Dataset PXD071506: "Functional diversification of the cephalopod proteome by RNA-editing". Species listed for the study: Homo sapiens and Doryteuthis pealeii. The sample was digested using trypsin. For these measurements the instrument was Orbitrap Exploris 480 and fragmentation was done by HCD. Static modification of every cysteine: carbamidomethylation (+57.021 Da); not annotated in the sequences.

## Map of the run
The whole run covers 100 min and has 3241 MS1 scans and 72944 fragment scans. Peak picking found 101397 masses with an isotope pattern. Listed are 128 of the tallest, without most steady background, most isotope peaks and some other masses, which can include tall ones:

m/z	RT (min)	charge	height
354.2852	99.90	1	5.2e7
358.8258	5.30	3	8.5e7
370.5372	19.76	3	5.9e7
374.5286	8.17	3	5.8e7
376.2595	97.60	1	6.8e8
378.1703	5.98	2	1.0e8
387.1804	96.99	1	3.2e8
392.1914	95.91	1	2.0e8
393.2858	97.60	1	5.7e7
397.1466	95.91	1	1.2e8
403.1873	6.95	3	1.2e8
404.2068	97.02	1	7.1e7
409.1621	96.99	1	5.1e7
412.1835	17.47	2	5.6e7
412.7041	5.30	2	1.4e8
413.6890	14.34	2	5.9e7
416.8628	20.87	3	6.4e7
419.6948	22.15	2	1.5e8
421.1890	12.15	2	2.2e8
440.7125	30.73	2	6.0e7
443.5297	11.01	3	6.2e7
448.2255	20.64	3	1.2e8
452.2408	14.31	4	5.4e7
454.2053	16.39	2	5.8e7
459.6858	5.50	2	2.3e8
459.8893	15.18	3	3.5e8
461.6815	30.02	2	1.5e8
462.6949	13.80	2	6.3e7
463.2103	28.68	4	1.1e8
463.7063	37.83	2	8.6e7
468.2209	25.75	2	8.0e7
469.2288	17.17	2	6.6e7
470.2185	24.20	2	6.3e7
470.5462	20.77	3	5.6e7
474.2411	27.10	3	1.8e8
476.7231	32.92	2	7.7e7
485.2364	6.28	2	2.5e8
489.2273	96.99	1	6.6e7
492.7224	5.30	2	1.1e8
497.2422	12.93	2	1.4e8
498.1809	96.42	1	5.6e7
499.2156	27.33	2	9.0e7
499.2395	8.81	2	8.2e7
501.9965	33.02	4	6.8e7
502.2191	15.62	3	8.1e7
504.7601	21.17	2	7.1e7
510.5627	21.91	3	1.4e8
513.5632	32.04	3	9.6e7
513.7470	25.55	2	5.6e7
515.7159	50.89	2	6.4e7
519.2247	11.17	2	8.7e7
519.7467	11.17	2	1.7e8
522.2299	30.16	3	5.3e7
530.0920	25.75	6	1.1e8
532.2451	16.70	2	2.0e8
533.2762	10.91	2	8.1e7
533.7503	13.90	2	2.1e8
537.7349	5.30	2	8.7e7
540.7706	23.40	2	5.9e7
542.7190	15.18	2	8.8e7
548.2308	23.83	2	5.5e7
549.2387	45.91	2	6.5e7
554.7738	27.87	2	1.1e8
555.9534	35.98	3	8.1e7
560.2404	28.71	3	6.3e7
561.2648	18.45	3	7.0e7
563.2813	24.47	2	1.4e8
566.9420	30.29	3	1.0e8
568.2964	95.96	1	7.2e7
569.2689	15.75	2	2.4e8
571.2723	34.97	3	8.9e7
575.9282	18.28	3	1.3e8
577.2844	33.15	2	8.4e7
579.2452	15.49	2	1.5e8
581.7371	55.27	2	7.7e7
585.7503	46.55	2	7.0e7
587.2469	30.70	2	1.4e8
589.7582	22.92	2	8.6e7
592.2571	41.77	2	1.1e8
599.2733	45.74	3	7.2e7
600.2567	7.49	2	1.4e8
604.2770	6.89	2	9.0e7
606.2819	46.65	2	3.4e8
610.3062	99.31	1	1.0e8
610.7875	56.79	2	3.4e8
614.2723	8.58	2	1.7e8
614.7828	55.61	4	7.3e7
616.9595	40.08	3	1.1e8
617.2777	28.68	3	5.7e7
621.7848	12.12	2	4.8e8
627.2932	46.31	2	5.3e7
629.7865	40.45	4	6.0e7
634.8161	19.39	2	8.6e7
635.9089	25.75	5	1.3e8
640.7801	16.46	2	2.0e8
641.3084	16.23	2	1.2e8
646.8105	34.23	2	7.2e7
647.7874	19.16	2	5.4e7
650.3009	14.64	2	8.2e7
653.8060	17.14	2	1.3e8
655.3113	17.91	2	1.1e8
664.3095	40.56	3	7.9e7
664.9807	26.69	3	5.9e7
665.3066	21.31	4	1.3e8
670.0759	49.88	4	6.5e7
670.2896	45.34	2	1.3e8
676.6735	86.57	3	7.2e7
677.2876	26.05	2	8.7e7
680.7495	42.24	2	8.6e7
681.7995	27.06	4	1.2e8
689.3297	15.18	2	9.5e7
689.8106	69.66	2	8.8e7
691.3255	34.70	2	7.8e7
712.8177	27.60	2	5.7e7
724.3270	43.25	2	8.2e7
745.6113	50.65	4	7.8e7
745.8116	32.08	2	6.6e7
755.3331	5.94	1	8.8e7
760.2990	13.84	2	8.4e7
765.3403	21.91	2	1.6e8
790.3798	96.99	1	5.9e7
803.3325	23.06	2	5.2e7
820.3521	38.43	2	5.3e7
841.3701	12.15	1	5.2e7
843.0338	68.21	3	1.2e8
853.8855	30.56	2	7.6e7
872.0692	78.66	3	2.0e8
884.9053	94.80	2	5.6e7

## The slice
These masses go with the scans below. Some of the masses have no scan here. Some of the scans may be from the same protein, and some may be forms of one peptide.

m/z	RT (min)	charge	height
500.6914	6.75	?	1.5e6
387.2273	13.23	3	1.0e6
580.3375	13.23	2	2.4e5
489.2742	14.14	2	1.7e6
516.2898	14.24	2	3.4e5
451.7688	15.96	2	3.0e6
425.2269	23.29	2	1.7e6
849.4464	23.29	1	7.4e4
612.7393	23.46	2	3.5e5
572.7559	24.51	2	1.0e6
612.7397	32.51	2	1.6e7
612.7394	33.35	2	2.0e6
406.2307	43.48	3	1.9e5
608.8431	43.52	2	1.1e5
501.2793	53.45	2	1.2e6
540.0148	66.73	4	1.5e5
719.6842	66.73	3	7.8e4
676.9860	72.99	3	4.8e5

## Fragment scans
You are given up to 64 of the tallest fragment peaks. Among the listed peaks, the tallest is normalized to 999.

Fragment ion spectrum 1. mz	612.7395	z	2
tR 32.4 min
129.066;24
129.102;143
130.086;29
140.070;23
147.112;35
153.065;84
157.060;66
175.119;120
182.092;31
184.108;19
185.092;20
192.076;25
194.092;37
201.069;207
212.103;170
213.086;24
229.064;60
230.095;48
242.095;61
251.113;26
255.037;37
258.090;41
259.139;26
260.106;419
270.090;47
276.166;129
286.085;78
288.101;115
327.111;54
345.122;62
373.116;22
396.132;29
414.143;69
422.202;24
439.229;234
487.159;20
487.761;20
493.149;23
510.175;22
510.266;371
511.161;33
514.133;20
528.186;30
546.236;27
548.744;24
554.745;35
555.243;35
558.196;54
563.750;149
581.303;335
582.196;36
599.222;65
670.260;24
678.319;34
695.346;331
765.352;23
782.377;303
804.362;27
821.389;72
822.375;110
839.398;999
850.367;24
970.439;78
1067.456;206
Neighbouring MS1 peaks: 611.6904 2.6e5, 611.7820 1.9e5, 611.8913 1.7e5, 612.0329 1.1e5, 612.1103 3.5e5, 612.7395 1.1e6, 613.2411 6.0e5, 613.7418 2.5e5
Call: SS(ph)MGSNAAYTR, probability 80%; S(ph)SMGSNAAYTR, probability 20%
From: Neurofilament protein (NF220, Q25388, Doryteuthis pealeii)
Fragment ions (top candidate): 157.060 (b2-H3PO4), 175.119 (y1), 255.037 (b2), 259.139 (y2-NH3), 276.166 (y2), 288.101 (b3-H3PO4), 345.122 (b4-H3PO4), 422.202 (y3-NH3), 439.229 (y3), 510.266 (y4), 563.750 (prec-H3PO4 2+), 581.303 (y5), 678.319 (y6-NH3), 695.346 (y6), 765.352 (y7-NH3), 782.377 (y7), 821.389 (y8-H2O), 822.375 (y8-NH3), 839.398 (y8), 970.439 (y9)

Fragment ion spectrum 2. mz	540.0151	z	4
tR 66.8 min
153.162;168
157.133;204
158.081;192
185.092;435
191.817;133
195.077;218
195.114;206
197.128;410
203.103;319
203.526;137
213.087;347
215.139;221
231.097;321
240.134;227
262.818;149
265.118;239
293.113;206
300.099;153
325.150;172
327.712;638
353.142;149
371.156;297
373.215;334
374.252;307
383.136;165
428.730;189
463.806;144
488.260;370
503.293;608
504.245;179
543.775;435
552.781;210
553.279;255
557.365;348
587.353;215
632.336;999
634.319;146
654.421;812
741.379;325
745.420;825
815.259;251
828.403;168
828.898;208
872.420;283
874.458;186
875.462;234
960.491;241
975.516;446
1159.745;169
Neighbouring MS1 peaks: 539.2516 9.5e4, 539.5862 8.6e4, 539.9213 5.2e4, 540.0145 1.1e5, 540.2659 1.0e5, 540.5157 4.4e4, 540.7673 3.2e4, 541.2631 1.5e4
Call: ETSAIKEMYETELEEARK, probability 99%
From: Neurofilament protein (NF220, Q25388, Doryteuthis pealeii)
Fragment ions: 203.103 (a2), 213.087 (b2-H2O), 231.097 (b2), 265.118 (int. YE-CO), 293.113 (int. YE), 371.156 (b4-H2O), 373.215 (y6 2+), 374.252 (y3), 428.730 (y7-H2O 2+), 488.260 (y8 2+), 503.293 (y4), 543.775 (y9-H2O 2+), 552.781 (y9 2+), 553.279 (y9 2+ isotope), 632.336 (y5), 634.319 (y10 2+), 741.379 (b7-H2O), 745.420 (y6), 828.403 (y13 2+), 828.898 (y13 2+ isotope), 872.420 (b8-H2O), 874.458 (y7), 975.516 (y8)

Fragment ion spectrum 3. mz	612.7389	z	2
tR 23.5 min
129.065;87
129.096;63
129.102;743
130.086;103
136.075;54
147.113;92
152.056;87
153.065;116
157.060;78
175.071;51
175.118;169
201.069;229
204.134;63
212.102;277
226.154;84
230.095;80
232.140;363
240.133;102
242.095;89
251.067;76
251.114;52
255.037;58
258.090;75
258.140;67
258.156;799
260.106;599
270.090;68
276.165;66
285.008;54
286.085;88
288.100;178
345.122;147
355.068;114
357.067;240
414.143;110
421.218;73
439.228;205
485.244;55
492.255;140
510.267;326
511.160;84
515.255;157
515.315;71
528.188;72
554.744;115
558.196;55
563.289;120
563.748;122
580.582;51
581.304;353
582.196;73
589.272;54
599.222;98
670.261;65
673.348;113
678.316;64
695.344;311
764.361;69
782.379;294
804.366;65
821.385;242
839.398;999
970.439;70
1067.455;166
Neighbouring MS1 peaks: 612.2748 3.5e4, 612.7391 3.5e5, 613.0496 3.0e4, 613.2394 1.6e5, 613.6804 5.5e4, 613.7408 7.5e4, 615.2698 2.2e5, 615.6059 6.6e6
Call: SS(ph)MGSNAAYTR, probability 80%; S(ph)SMGSNAAYTR, probability 15%
From: Neurofilament protein (NF220, Q25388, Doryteuthis pealeii)
Fragment ions (top candidate): 136.075 (imm Y), 157.060 (b2-H3PO4), 175.118 (y1), 255.037 (b2), 258.156 (y2-H2O), 276.165 (y2), 288.100 (b3-H3PO4), 345.122 (b4-H3PO4), 421.218 (y3-H2O), 439.228 (y3), 492.255 (y4-H2O), 510.267 (y4), 563.289 (y5-H2O), 563.748 (prec-H3PO4 2+), 581.304 (y5), 678.316 (y6-NH3), 695.344 (y6), 764.361 (y7-H2O), 782.379 (y7), 821.385 (y8-H2O), 839.398 (y8), 970.439 (y9)

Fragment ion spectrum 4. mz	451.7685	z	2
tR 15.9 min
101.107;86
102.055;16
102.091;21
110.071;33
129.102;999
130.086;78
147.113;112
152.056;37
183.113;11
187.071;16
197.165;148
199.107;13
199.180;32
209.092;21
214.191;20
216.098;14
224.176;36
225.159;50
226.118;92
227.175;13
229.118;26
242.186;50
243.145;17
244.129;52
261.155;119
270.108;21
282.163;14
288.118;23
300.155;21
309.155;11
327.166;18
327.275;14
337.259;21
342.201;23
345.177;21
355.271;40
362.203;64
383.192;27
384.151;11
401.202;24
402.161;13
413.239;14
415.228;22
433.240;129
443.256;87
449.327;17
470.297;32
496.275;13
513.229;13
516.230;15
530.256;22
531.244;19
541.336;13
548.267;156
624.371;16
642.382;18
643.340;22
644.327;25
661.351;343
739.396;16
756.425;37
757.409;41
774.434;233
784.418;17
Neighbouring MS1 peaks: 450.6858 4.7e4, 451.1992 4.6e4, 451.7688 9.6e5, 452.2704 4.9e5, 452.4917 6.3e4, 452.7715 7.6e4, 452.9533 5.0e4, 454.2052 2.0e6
Call: KLIDATNK, probability 99%
From: Neurofilament protein (NF220, Q25388, Doryteuthis pealeii)
Fragment ions: 101.107 (a1), 129.102 (y1-H2O), 130.086 (y1-NH3), 147.113 (y1), 187.071 (int. DA), 199.180 (int. LI-CO), 214.191 (a2), 216.098 (int. TN), 224.176 (b2-H2O), 225.159 (b2-NH3), 227.175 (int. LI), 229.118 (int. ID), 242.186 (b2), 243.145 (y2-H2O), 244.129 (y2-NH3), 261.155 (y2), 270.108 (int. DAT-H2O), 288.118 (int. DAT), 300.155 (int. IDA), 327.275 (a3), 337.259 (b3-H2O), 342.201 (int. LID), 345.177 (y3-NH3), 355.271 (b3), 362.203 (y3), 401.202 (int. IDAT), 402.161 (int. DATN), 413.239 (int. LIDA), 415.228 (y4-H2O), 433.240 (y4), 443.256 (prec-NH3 2+), 470.297 (b4), 530.256 (y5-H2O), 531.244 (y5-NH3), 541.336 (b5), 548.267 (y5), 624.371 (b6-H2O), 642.382 (b6), 643.340 (y6-H2O), 644.327 (y6-NH3), 661.351 (y6), 739.396 (b7-NH3), 756.425 (b7), 757.409 (y7-NH3), 774.434 (y7)

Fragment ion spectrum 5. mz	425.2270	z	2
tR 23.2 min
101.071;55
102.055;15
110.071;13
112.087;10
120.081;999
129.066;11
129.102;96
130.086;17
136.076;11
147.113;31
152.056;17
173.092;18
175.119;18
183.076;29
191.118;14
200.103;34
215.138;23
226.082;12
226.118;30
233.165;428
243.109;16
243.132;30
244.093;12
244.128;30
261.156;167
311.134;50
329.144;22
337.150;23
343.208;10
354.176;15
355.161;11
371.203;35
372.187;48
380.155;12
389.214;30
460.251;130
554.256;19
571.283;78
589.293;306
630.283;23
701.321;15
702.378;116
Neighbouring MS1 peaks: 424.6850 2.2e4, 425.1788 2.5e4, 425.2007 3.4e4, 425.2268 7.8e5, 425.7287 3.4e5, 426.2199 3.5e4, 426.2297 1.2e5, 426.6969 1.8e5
Call: FLEAQNK, probability 99%
From: Neurofilament protein (NF220, Q25388, Doryteuthis pealeii)
Fragment ions: 101.071 (imm Q), 102.055 (imm E), 120.081 (imm F), 129.102 (y1-H2O), 130.086 (y1-NH3), 147.113 (y1), 200.103 (int. AQ), 215.138 (int. LE-CO), 233.165 (a2), 243.109 (int. QN), 243.132 (int. LE), 244.128 (y2-NH3), 261.156 (b2), 311.134 (int. EAQ-H2O), 329.144 (int. EAQ), 371.203 (y3-H2O), 389.214 (y3), 460.251 (y4), 571.283 (b5-H2O), 589.293 (b5), 702.378 (y6)

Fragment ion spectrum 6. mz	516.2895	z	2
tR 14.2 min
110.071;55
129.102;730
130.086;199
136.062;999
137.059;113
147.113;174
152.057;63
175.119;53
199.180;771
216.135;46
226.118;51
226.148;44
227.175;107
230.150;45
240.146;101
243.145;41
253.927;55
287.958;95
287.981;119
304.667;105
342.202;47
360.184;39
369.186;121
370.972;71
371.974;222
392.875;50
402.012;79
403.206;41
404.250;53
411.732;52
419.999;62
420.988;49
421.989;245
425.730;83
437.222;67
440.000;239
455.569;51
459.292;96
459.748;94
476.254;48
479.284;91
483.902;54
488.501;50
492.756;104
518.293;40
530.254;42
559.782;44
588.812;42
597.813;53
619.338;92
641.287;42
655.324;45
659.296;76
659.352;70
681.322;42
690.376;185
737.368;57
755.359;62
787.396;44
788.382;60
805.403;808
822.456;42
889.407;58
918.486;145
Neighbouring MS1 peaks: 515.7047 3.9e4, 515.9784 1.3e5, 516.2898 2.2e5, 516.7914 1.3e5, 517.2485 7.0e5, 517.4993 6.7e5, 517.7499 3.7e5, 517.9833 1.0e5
Call: LIDATNKEK, probability 99%
From: Neurofilament protein (NF220, Q25388, Doryteuthis pealeii)
Fragment ions: 129.102 (y1-H2O), 130.086 (y1-NH3), 147.113 (y1), 199.180 (a2), 227.175 (b2), 342.202 (b3), 403.206 (y7 2+), 404.250 (y3), 459.748 (y8 2+), 518.293 (y4), 619.338 (y5), 690.376 (y6), 787.396 (y7-H2O), 788.382 (y7-NH3), 805.403 (y7), 918.486 (y8)

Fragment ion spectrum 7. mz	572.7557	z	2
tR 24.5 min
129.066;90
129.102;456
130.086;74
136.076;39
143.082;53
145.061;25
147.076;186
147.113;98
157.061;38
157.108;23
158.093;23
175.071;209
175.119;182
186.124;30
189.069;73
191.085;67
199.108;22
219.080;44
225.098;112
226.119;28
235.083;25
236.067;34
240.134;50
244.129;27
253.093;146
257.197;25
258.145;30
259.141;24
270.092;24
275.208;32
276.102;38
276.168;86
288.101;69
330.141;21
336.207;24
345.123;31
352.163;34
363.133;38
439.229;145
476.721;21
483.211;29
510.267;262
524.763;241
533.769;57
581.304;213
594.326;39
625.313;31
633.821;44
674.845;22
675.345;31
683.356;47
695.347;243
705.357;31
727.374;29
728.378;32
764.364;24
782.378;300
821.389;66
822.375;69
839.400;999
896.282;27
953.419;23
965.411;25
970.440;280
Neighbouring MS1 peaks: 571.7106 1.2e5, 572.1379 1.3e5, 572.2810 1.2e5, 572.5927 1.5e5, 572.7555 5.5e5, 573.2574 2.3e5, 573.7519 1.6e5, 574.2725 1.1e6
Call: SSMGSNAAYTR, probability 99%
From: Neurofilament protein (NF220, Q25388, Doryteuthis pealeii)
Fragment ions: 136.076 (imm Y), 143.082 (int. AA), 145.061 (int. GS), 147.076 (a2), 157.061 (b2-H2O), 157.108 (y1-H2O), 158.093 (y1-NH3), 175.071 (b2), 175.119 (y1), 189.069 (int. MG), 191.085 (int. SM-CO), 219.080 (int. SM), 259.141 (y2-NH3), 276.102 (int. SMG), 276.168 (y2), 288.101 (b3-H2O), 330.141 (int. GSNA), 345.123 (b4-H2O), 363.133 (b4), 439.229 (y3), 476.721 (y9-H2O 2+), 510.267 (y4), 581.304 (y5), 695.347 (y6), 764.364 (y7-H2O), 782.378 (y7), 821.389 (y8-H2O), 822.375 (y8-NH3), 839.400 (y8), 953.419 (y9-NH3), 970.440 (y9)

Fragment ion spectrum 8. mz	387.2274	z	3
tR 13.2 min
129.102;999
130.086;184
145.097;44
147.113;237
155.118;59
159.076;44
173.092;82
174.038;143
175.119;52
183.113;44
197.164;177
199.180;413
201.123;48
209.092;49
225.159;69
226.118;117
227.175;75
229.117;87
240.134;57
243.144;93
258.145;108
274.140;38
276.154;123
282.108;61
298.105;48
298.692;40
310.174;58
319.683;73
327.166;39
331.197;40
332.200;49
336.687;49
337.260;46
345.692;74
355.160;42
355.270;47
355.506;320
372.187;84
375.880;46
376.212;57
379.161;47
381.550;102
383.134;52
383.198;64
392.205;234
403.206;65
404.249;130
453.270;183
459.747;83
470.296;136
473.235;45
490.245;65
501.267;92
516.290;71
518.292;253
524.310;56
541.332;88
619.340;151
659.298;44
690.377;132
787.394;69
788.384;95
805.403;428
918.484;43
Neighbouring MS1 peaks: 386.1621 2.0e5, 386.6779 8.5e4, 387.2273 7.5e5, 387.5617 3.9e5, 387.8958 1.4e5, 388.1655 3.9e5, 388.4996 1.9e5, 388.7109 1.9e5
Compared with scan 6, the neutral mass is about 128.10 Da heavier. Shared peaks include scan 6's y3, y4, y5, y6, y7, y7 2+, y8 and y8 2+. Moved by the same mass: scan 6's b2 to 355.270 (b3 here), b3 to 470.296 (b4 here).
Call: KLIDATNKEK, probability 99%
From: Neurofilament protein (NF220, Q25388, Doryteuthis pealeii)
Fragment ions: 129.102 (y1-H2O), 130.086 (y1-NH3), 145.097 (int. AT-CO), 147.113 (y1), 173.092 (int. AT), 199.180 (int. LI-CO), 201.123 (int. ID-CO), 225.159 (b2-NH3), 227.175 (int. LI), 229.117 (int. ID), 243.144 (int. NK), 258.145 (y2-H2O), 276.154 (y2), 310.174 (y5 2+), 336.687 (y6-H2O 2+), 337.260 (b3-H2O), 345.692 (y6 2+), 355.270 (b3), 372.187 (int. NKE), 381.550 (prec-NH3 3+), 403.206 (y7 2+), 404.249 (y3), 453.270 (b4-NH3), 459.747 (y8 2+), 470.296 (b4), 473.235 (int. TNKE), 501.267 (y4-NH3), 516.290 (y9 2+), 518.292 (y4), 524.310 (b5-NH3), 541.332 (b5), 619.340 (y5), 690.377 (y6), 787.394 (y7-H2O), 788.384 (y7-NH3), 805.403 (y7), 918.484 (y8)

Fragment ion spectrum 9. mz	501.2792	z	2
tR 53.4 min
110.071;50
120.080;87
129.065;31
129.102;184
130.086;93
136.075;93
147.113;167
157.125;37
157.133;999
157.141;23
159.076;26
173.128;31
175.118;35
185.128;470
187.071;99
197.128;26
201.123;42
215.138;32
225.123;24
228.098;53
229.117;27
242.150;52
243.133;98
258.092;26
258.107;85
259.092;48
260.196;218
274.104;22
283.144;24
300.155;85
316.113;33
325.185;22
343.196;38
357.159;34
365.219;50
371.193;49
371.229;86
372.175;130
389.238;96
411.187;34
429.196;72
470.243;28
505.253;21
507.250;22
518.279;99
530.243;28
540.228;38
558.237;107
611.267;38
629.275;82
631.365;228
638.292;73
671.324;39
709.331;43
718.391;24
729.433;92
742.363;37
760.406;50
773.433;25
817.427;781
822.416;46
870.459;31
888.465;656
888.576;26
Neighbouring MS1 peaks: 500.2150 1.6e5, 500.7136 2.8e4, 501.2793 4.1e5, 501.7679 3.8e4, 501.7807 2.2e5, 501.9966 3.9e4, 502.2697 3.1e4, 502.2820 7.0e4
Call: LAGELEELK, probability 99%
From: Neurofilament protein (NF220, Q25388, Doryteuthis pealeii)
Fragment ions: 129.065 (int. AG), 129.102 (y1-H2O), 130.086 (y1-NH3), 147.113 (y1), 157.133 (a2), 159.076 (int. GE-CO), 185.128 (b2), 187.071 (int. GE), 215.138 (int. EL-CO), 225.123 (int. EL-H2O), 242.150 (b3), 243.133 (int. EL), 258.107 (int. AGE), 259.092 (int. EE), 260.196 (y2), 300.155 (int. GEL), 343.196 (a4), 371.193 (b4), 371.229 (y3-H2O), 372.175 (int. ELE), 389.238 (y3), 429.196 (int. GELE), 518.279 (y4), 631.365 (y5), 742.363 (b7), 760.406 (y6), 817.427 (y7), 870.459 (y8-H2O), 888.465 (y8)

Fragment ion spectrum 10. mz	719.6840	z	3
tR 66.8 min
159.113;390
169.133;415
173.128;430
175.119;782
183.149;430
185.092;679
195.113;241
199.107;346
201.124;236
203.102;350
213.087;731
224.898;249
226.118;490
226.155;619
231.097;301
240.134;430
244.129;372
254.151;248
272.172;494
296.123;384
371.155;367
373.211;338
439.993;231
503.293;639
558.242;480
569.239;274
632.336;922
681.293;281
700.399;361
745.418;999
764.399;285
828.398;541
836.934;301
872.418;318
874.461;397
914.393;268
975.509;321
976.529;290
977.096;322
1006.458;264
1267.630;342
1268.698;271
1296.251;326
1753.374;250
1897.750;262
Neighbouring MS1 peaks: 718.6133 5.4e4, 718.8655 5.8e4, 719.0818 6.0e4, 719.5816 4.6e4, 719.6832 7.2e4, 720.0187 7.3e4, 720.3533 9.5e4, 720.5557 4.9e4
The same neutral mass as scan 2, at another charge and at about the same time. The peaks in common include that scan's b2, y4, y5, y6, y6 2+, y7, y8 and y13 2+.
Call: ETSAIKEMYETELEEARK, probability 90%
From: Neurofilament protein (NF220, Q25388, Doryteuthis pealeii)
Fragment ions: 203.102 (a2), 213.087 (b2-H2O), 231.097 (b2), 371.155 (b4-H2O), 373.211 (y6 2+), 503.293 (y4), 632.336 (y5), 745.418 (y6), 828.398 (y13 2+), 872.418 (b8-H2O), 874.461 (y7), 975.509 (y8)

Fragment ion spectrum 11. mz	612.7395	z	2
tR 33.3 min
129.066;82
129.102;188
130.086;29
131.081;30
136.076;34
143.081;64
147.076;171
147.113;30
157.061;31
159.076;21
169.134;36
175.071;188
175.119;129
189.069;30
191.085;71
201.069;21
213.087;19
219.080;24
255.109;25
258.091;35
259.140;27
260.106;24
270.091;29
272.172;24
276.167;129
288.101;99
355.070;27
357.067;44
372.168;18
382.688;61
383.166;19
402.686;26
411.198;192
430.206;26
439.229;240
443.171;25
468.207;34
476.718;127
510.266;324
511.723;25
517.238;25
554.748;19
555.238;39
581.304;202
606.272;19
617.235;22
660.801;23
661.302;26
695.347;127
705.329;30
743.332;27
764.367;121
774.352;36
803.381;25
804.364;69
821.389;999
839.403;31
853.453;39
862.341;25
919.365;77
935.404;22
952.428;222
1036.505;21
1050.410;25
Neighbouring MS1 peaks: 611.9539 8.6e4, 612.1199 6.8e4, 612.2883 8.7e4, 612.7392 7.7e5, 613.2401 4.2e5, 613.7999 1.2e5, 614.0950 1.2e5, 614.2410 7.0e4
Relative to scan 7, this peptide measures about 79.97 Da heavier. Recurring here: scan 7's b2, y1, y2, y3, y4, y5 and y6. Moved by the same mass: that scan's y7 to 862.341, y8 to 919.365, y9 to 1050.410.
Call: SSMGS(ph)NAAYTR, probability 99%
From: Neurofilament protein (NF220, Q25388, Doryteuthis pealeii)
Fragment ions: 136.076 (imm Y), 143.081 (int. AA), 147.076 (a2), 157.061 (b2-H2O), 175.071 (b2), 175.119 (y1), 189.069 (int. MG), 191.085 (int. SM-CO), 201.069 (int. SM-H2O), 219.080 (int. SM), 259.140 (y2-NH3), 276.167 (y2), 288.101 (b3-H2O), 382.688 (y7-H3PO4 2+), 411.198 (y8-H3PO4 2+), 439.229 (y3), 476.718 (y9-H3PO4 2+), 510.266 (y4), 581.304 (y5), 617.235 (b7-H3PO4), 695.347 (y6), 764.367 (y7-H3PO4), 821.389 (y8-H3PO4), 862.341 (y7), 919.365 (y8), 952.428 (y9-H3PO4), 1050.410 (y9)

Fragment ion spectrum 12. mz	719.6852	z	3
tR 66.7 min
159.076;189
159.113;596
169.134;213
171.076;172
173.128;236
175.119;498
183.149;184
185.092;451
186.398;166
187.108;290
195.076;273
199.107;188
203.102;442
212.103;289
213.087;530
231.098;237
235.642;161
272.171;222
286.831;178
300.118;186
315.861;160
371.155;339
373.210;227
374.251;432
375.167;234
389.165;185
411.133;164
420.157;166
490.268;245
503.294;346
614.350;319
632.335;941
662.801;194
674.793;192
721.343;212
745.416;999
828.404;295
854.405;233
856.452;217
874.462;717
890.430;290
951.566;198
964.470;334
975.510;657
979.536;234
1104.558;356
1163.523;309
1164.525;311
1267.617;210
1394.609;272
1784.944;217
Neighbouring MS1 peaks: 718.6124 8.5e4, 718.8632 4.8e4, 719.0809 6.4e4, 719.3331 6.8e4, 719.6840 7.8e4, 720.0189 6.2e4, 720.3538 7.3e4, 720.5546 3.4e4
The same neutral mass as scan 2, at another charge and at about the same time. Recurring here: scan 2's y3, y4, y5, y6, y6 2+, y7, y8 and y13 2+.
Call: ETSAIKEMYETELEEARK, probability 99%
From: Neurofilament protein (NF220, Q25388, Doryteuthis pealeii)
Fragment ions: 159.076 (int. SA), 203.102 (a2), 213.087 (b2-H2O), 231.098 (b2), 300.118 (b3-H2O), 371.155 (b4-H2O), 373.210 (y6 2+), 374.251 (y3), 389.165 (b4), 503.294 (y4), 632.335 (y5), 745.416 (y6), 828.404 (y13 2+), 856.452 (y7-H2O), 874.462 (y7), 890.430 (b8), 975.510 (y8), 1104.558 (y9), 1164.525 (b10-H2O), 1267.617 (y10), 1394.609 (b12-H2O)

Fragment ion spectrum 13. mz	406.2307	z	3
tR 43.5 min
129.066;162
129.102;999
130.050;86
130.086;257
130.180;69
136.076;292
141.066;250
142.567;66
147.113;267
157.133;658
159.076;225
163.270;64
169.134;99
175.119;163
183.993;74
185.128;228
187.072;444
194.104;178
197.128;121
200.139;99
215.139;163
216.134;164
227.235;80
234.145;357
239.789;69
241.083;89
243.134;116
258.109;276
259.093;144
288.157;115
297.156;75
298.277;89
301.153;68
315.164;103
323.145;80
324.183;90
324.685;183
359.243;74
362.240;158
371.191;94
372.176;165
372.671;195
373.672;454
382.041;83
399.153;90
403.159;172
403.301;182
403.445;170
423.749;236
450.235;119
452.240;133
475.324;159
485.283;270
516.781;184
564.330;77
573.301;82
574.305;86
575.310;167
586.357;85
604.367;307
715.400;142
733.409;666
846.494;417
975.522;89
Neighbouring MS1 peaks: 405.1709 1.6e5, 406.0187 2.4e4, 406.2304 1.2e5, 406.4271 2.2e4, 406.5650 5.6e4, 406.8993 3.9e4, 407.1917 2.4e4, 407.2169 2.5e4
Against scan 9, this peptide measures about 215.13 Da heavier. Shared peaks include that scan's b2, b4 and y1. Moved by the same mass: scan 9's y2 to 475.324 (y4 here), y3 to 604.367 (y5 here), y4 to 733.409 (y6 here), y5 to 846.494 (y7 here).
Call: LAGELEELKSK, probability 99%
From: Neurofilament protein (NF220, Q25388, Doryteuthis pealeii)
Fragment ions: 129.102 (y1-H2O), 130.086 (y1-NH3), 147.113 (y1), 157.133 (a2), 185.128 (b2), 216.134 (y2-H2O), 234.145 (y2), 258.109 (int. AGE), 362.240 (y3), 371.191 (b4), 372.176 (int. ELE), 423.749 (y7 2+), 475.324 (y4), 516.781 (y9 2+), 586.357 (y5-H2O), 604.367 (y5), 715.400 (y6-H2O), 733.409 (y6), 846.494 (y7)

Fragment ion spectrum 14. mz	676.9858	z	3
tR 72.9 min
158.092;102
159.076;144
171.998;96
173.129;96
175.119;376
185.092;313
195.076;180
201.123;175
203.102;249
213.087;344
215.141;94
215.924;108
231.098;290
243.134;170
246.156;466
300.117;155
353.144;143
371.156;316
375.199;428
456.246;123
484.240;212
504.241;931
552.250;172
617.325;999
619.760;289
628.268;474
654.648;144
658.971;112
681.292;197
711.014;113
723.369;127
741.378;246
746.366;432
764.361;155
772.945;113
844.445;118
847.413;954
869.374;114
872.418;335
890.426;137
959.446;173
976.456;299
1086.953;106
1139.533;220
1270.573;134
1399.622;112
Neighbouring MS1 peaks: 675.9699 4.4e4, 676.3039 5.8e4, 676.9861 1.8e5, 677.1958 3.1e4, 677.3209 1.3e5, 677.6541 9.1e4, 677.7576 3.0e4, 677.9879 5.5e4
Relative to scan 10, the neutral mass is about 128.09 Da lighter. The peaks in common include that scan's b2. Shifted by that mass: scan 10's y4 to 375.199 (y3 here), y5 to 504.241 (y4 here), y6 to 617.325 (y5 here), y7 to 746.366 (y6 here), y8 to 847.413 (y7 here).
Call: ETSAIKEMYETELEEAR, probability 99%
From: Neurofilament protein (NF220, Q25388, Doryteuthis pealeii)
Fragment ions: 158.092 (y1-NH3), 159.076 (int. SA), 175.119 (y1), 203.102 (a2), 213.087 (b2-H2O), 215.141 (int. EL-CO), 231.098 (b2), 243.134 (int. EL), 246.156 (y2), 300.117 (b3-H2O), 371.156 (b4-H2O), 375.199 (y3), 484.240 (b5-H2O), 504.241 (y4), 552.250 (int. KEMY), 617.325 (y5), 741.378 (b7-H2O), 746.366 (y6), 764.361 (y12 2+), 847.413 (y7), 872.418 (b8-H2O), 890.426 (b8), 976.456 (y8), 1139.533 (y9), 1270.573 (y10), 1399.622 (y11)

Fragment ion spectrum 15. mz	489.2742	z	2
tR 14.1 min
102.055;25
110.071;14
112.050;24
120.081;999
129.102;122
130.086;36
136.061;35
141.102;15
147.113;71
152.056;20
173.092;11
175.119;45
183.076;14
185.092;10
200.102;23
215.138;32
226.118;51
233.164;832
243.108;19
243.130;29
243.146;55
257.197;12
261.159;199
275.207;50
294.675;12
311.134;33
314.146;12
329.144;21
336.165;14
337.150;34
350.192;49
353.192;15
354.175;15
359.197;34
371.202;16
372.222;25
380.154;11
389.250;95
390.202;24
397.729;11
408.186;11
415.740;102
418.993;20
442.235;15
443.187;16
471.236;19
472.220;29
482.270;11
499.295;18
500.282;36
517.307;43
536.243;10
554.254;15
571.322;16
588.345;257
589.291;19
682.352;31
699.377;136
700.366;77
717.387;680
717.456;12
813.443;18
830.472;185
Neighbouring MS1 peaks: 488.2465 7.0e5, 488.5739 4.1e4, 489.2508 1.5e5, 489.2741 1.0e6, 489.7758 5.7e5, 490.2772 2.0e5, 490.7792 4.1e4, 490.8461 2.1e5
Relative to scan 5, this peptide measures about 128.09 Da heavier. Recurring here: scan 5's b2, b5 and y1. Shifted by that mass: that scan's y3 to 517.307 (y4 here), y4 to 588.345 (y5 here), y6 to 830.472 (y7 here).
Call: FLEAQNKK, probability 95%
From: Neurofilament protein (NF220, Q25388, Doryteuthis pealeii)
Fragment ions: 102.055 (imm E), 120.081 (imm F), 129.102 (y1-H2O), 130.086 (y1-NH3), 147.113 (y1), 200.102 (int. AQ), 233.164 (a2), 243.108 (int. QN), 243.146 (b2-H2O), 257.197 (y2-H2O), 261.159 (b2), 275.207 (y2), 294.675 (y5 2+), 311.134 (int. EAQ-H2O), 314.146 (int. AQN), 329.144 (int. EAQ), 350.192 (y6-H2O 2+), 359.197 (y6 2+), 371.202 (int. QNK), 372.222 (y3-NH3), 389.250 (y3), 390.202 (b3), 415.740 (y7 2+), 443.187 (int. EAQN), 499.295 (y4-H2O), 500.282 (y4-NH3), 517.307 (y4), 571.322 (y5-NH3), 588.345 (y5), 589.291 (b5), 699.377 (y6-H2O), 700.366 (y6-NH3), 717.387 (y6), 813.443 (y7-NH3), 830.472 (y7)

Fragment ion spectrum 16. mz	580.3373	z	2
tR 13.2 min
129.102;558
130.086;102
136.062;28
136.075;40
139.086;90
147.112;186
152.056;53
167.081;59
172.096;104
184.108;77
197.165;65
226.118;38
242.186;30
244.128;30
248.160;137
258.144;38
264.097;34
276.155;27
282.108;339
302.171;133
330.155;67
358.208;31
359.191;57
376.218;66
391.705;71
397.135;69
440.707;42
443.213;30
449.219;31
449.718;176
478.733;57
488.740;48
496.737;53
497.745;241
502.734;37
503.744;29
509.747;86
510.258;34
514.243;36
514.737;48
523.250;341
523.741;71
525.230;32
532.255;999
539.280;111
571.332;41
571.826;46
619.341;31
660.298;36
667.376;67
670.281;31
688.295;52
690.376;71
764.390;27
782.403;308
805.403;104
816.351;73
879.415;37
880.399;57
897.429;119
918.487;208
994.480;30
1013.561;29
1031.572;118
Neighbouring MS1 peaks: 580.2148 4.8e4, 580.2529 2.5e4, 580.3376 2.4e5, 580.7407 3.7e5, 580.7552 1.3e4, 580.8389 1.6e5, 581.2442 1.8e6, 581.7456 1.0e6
Same neutral mass as scan 8, at another charge and at about the same time. Shared peaks include that scan's y1, y2, y5, y6, y7 and y8.
Call: KLIDATNKEK, probability 99%
From: Neurofilament protein (NF220, Q25388, Doryteuthis pealeii)
Fragment ions: 129.102 (y1-H2O), 130.086 (y1-NH3), 147.112 (y1), 242.186 (b2), 258.144 (y2-H2O), 276.155 (y2), 571.332 (prec-H2O 2+), 571.826 (prec-NH3 2+), 619.341 (y5), 690.376 (y6), 805.403 (y7), 918.487 (y8), 1013.561 (b9), 1031.572 (y9)

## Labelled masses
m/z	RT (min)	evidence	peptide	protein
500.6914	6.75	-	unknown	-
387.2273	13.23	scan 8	KLIDATNKEK	NF220
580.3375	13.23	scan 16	KLIDATNKEK	NF220
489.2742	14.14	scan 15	FLEAQNKK	NF220
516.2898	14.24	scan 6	LIDATNKEK	NF220
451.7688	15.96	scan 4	KLIDATNK	NF220
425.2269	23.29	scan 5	FLEAQNK	NF220
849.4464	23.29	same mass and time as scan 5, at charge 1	FLEAQNK	NF220
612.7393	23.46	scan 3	SS(ph)MGSNAAYTR (site uncertain)	NF220
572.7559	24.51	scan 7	SSMGSNAAYTR	NF220
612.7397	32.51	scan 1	SS(ph)MGSNAAYTR (site uncertain)	NF220
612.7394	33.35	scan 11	SSMGS(ph)NAAYTR	NF220
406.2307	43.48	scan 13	LAGELEELKSK	NF220
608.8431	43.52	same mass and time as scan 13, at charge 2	LAGELEELKSK	NF220
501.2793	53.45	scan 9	LAGELEELK	NF220
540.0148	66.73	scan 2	ETSAIKEMYETELEEARK	NF220
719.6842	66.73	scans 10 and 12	ETSAIKEMYETELEEARK	NF220
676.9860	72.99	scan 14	ETSAIKEMYETELEEAR	NF220

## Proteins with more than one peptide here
- Scans 1, 2, 3, 4, 5, 6, 7, 8, 9, 10, 11, 12, 13, 14, 15 and 16: 10 peptides of Neurofilament protein (NF220, Q25388, Doryteuthis pealeii). These scans cover residues 53-63, 116-134 and 138-164 of its 1200 residues.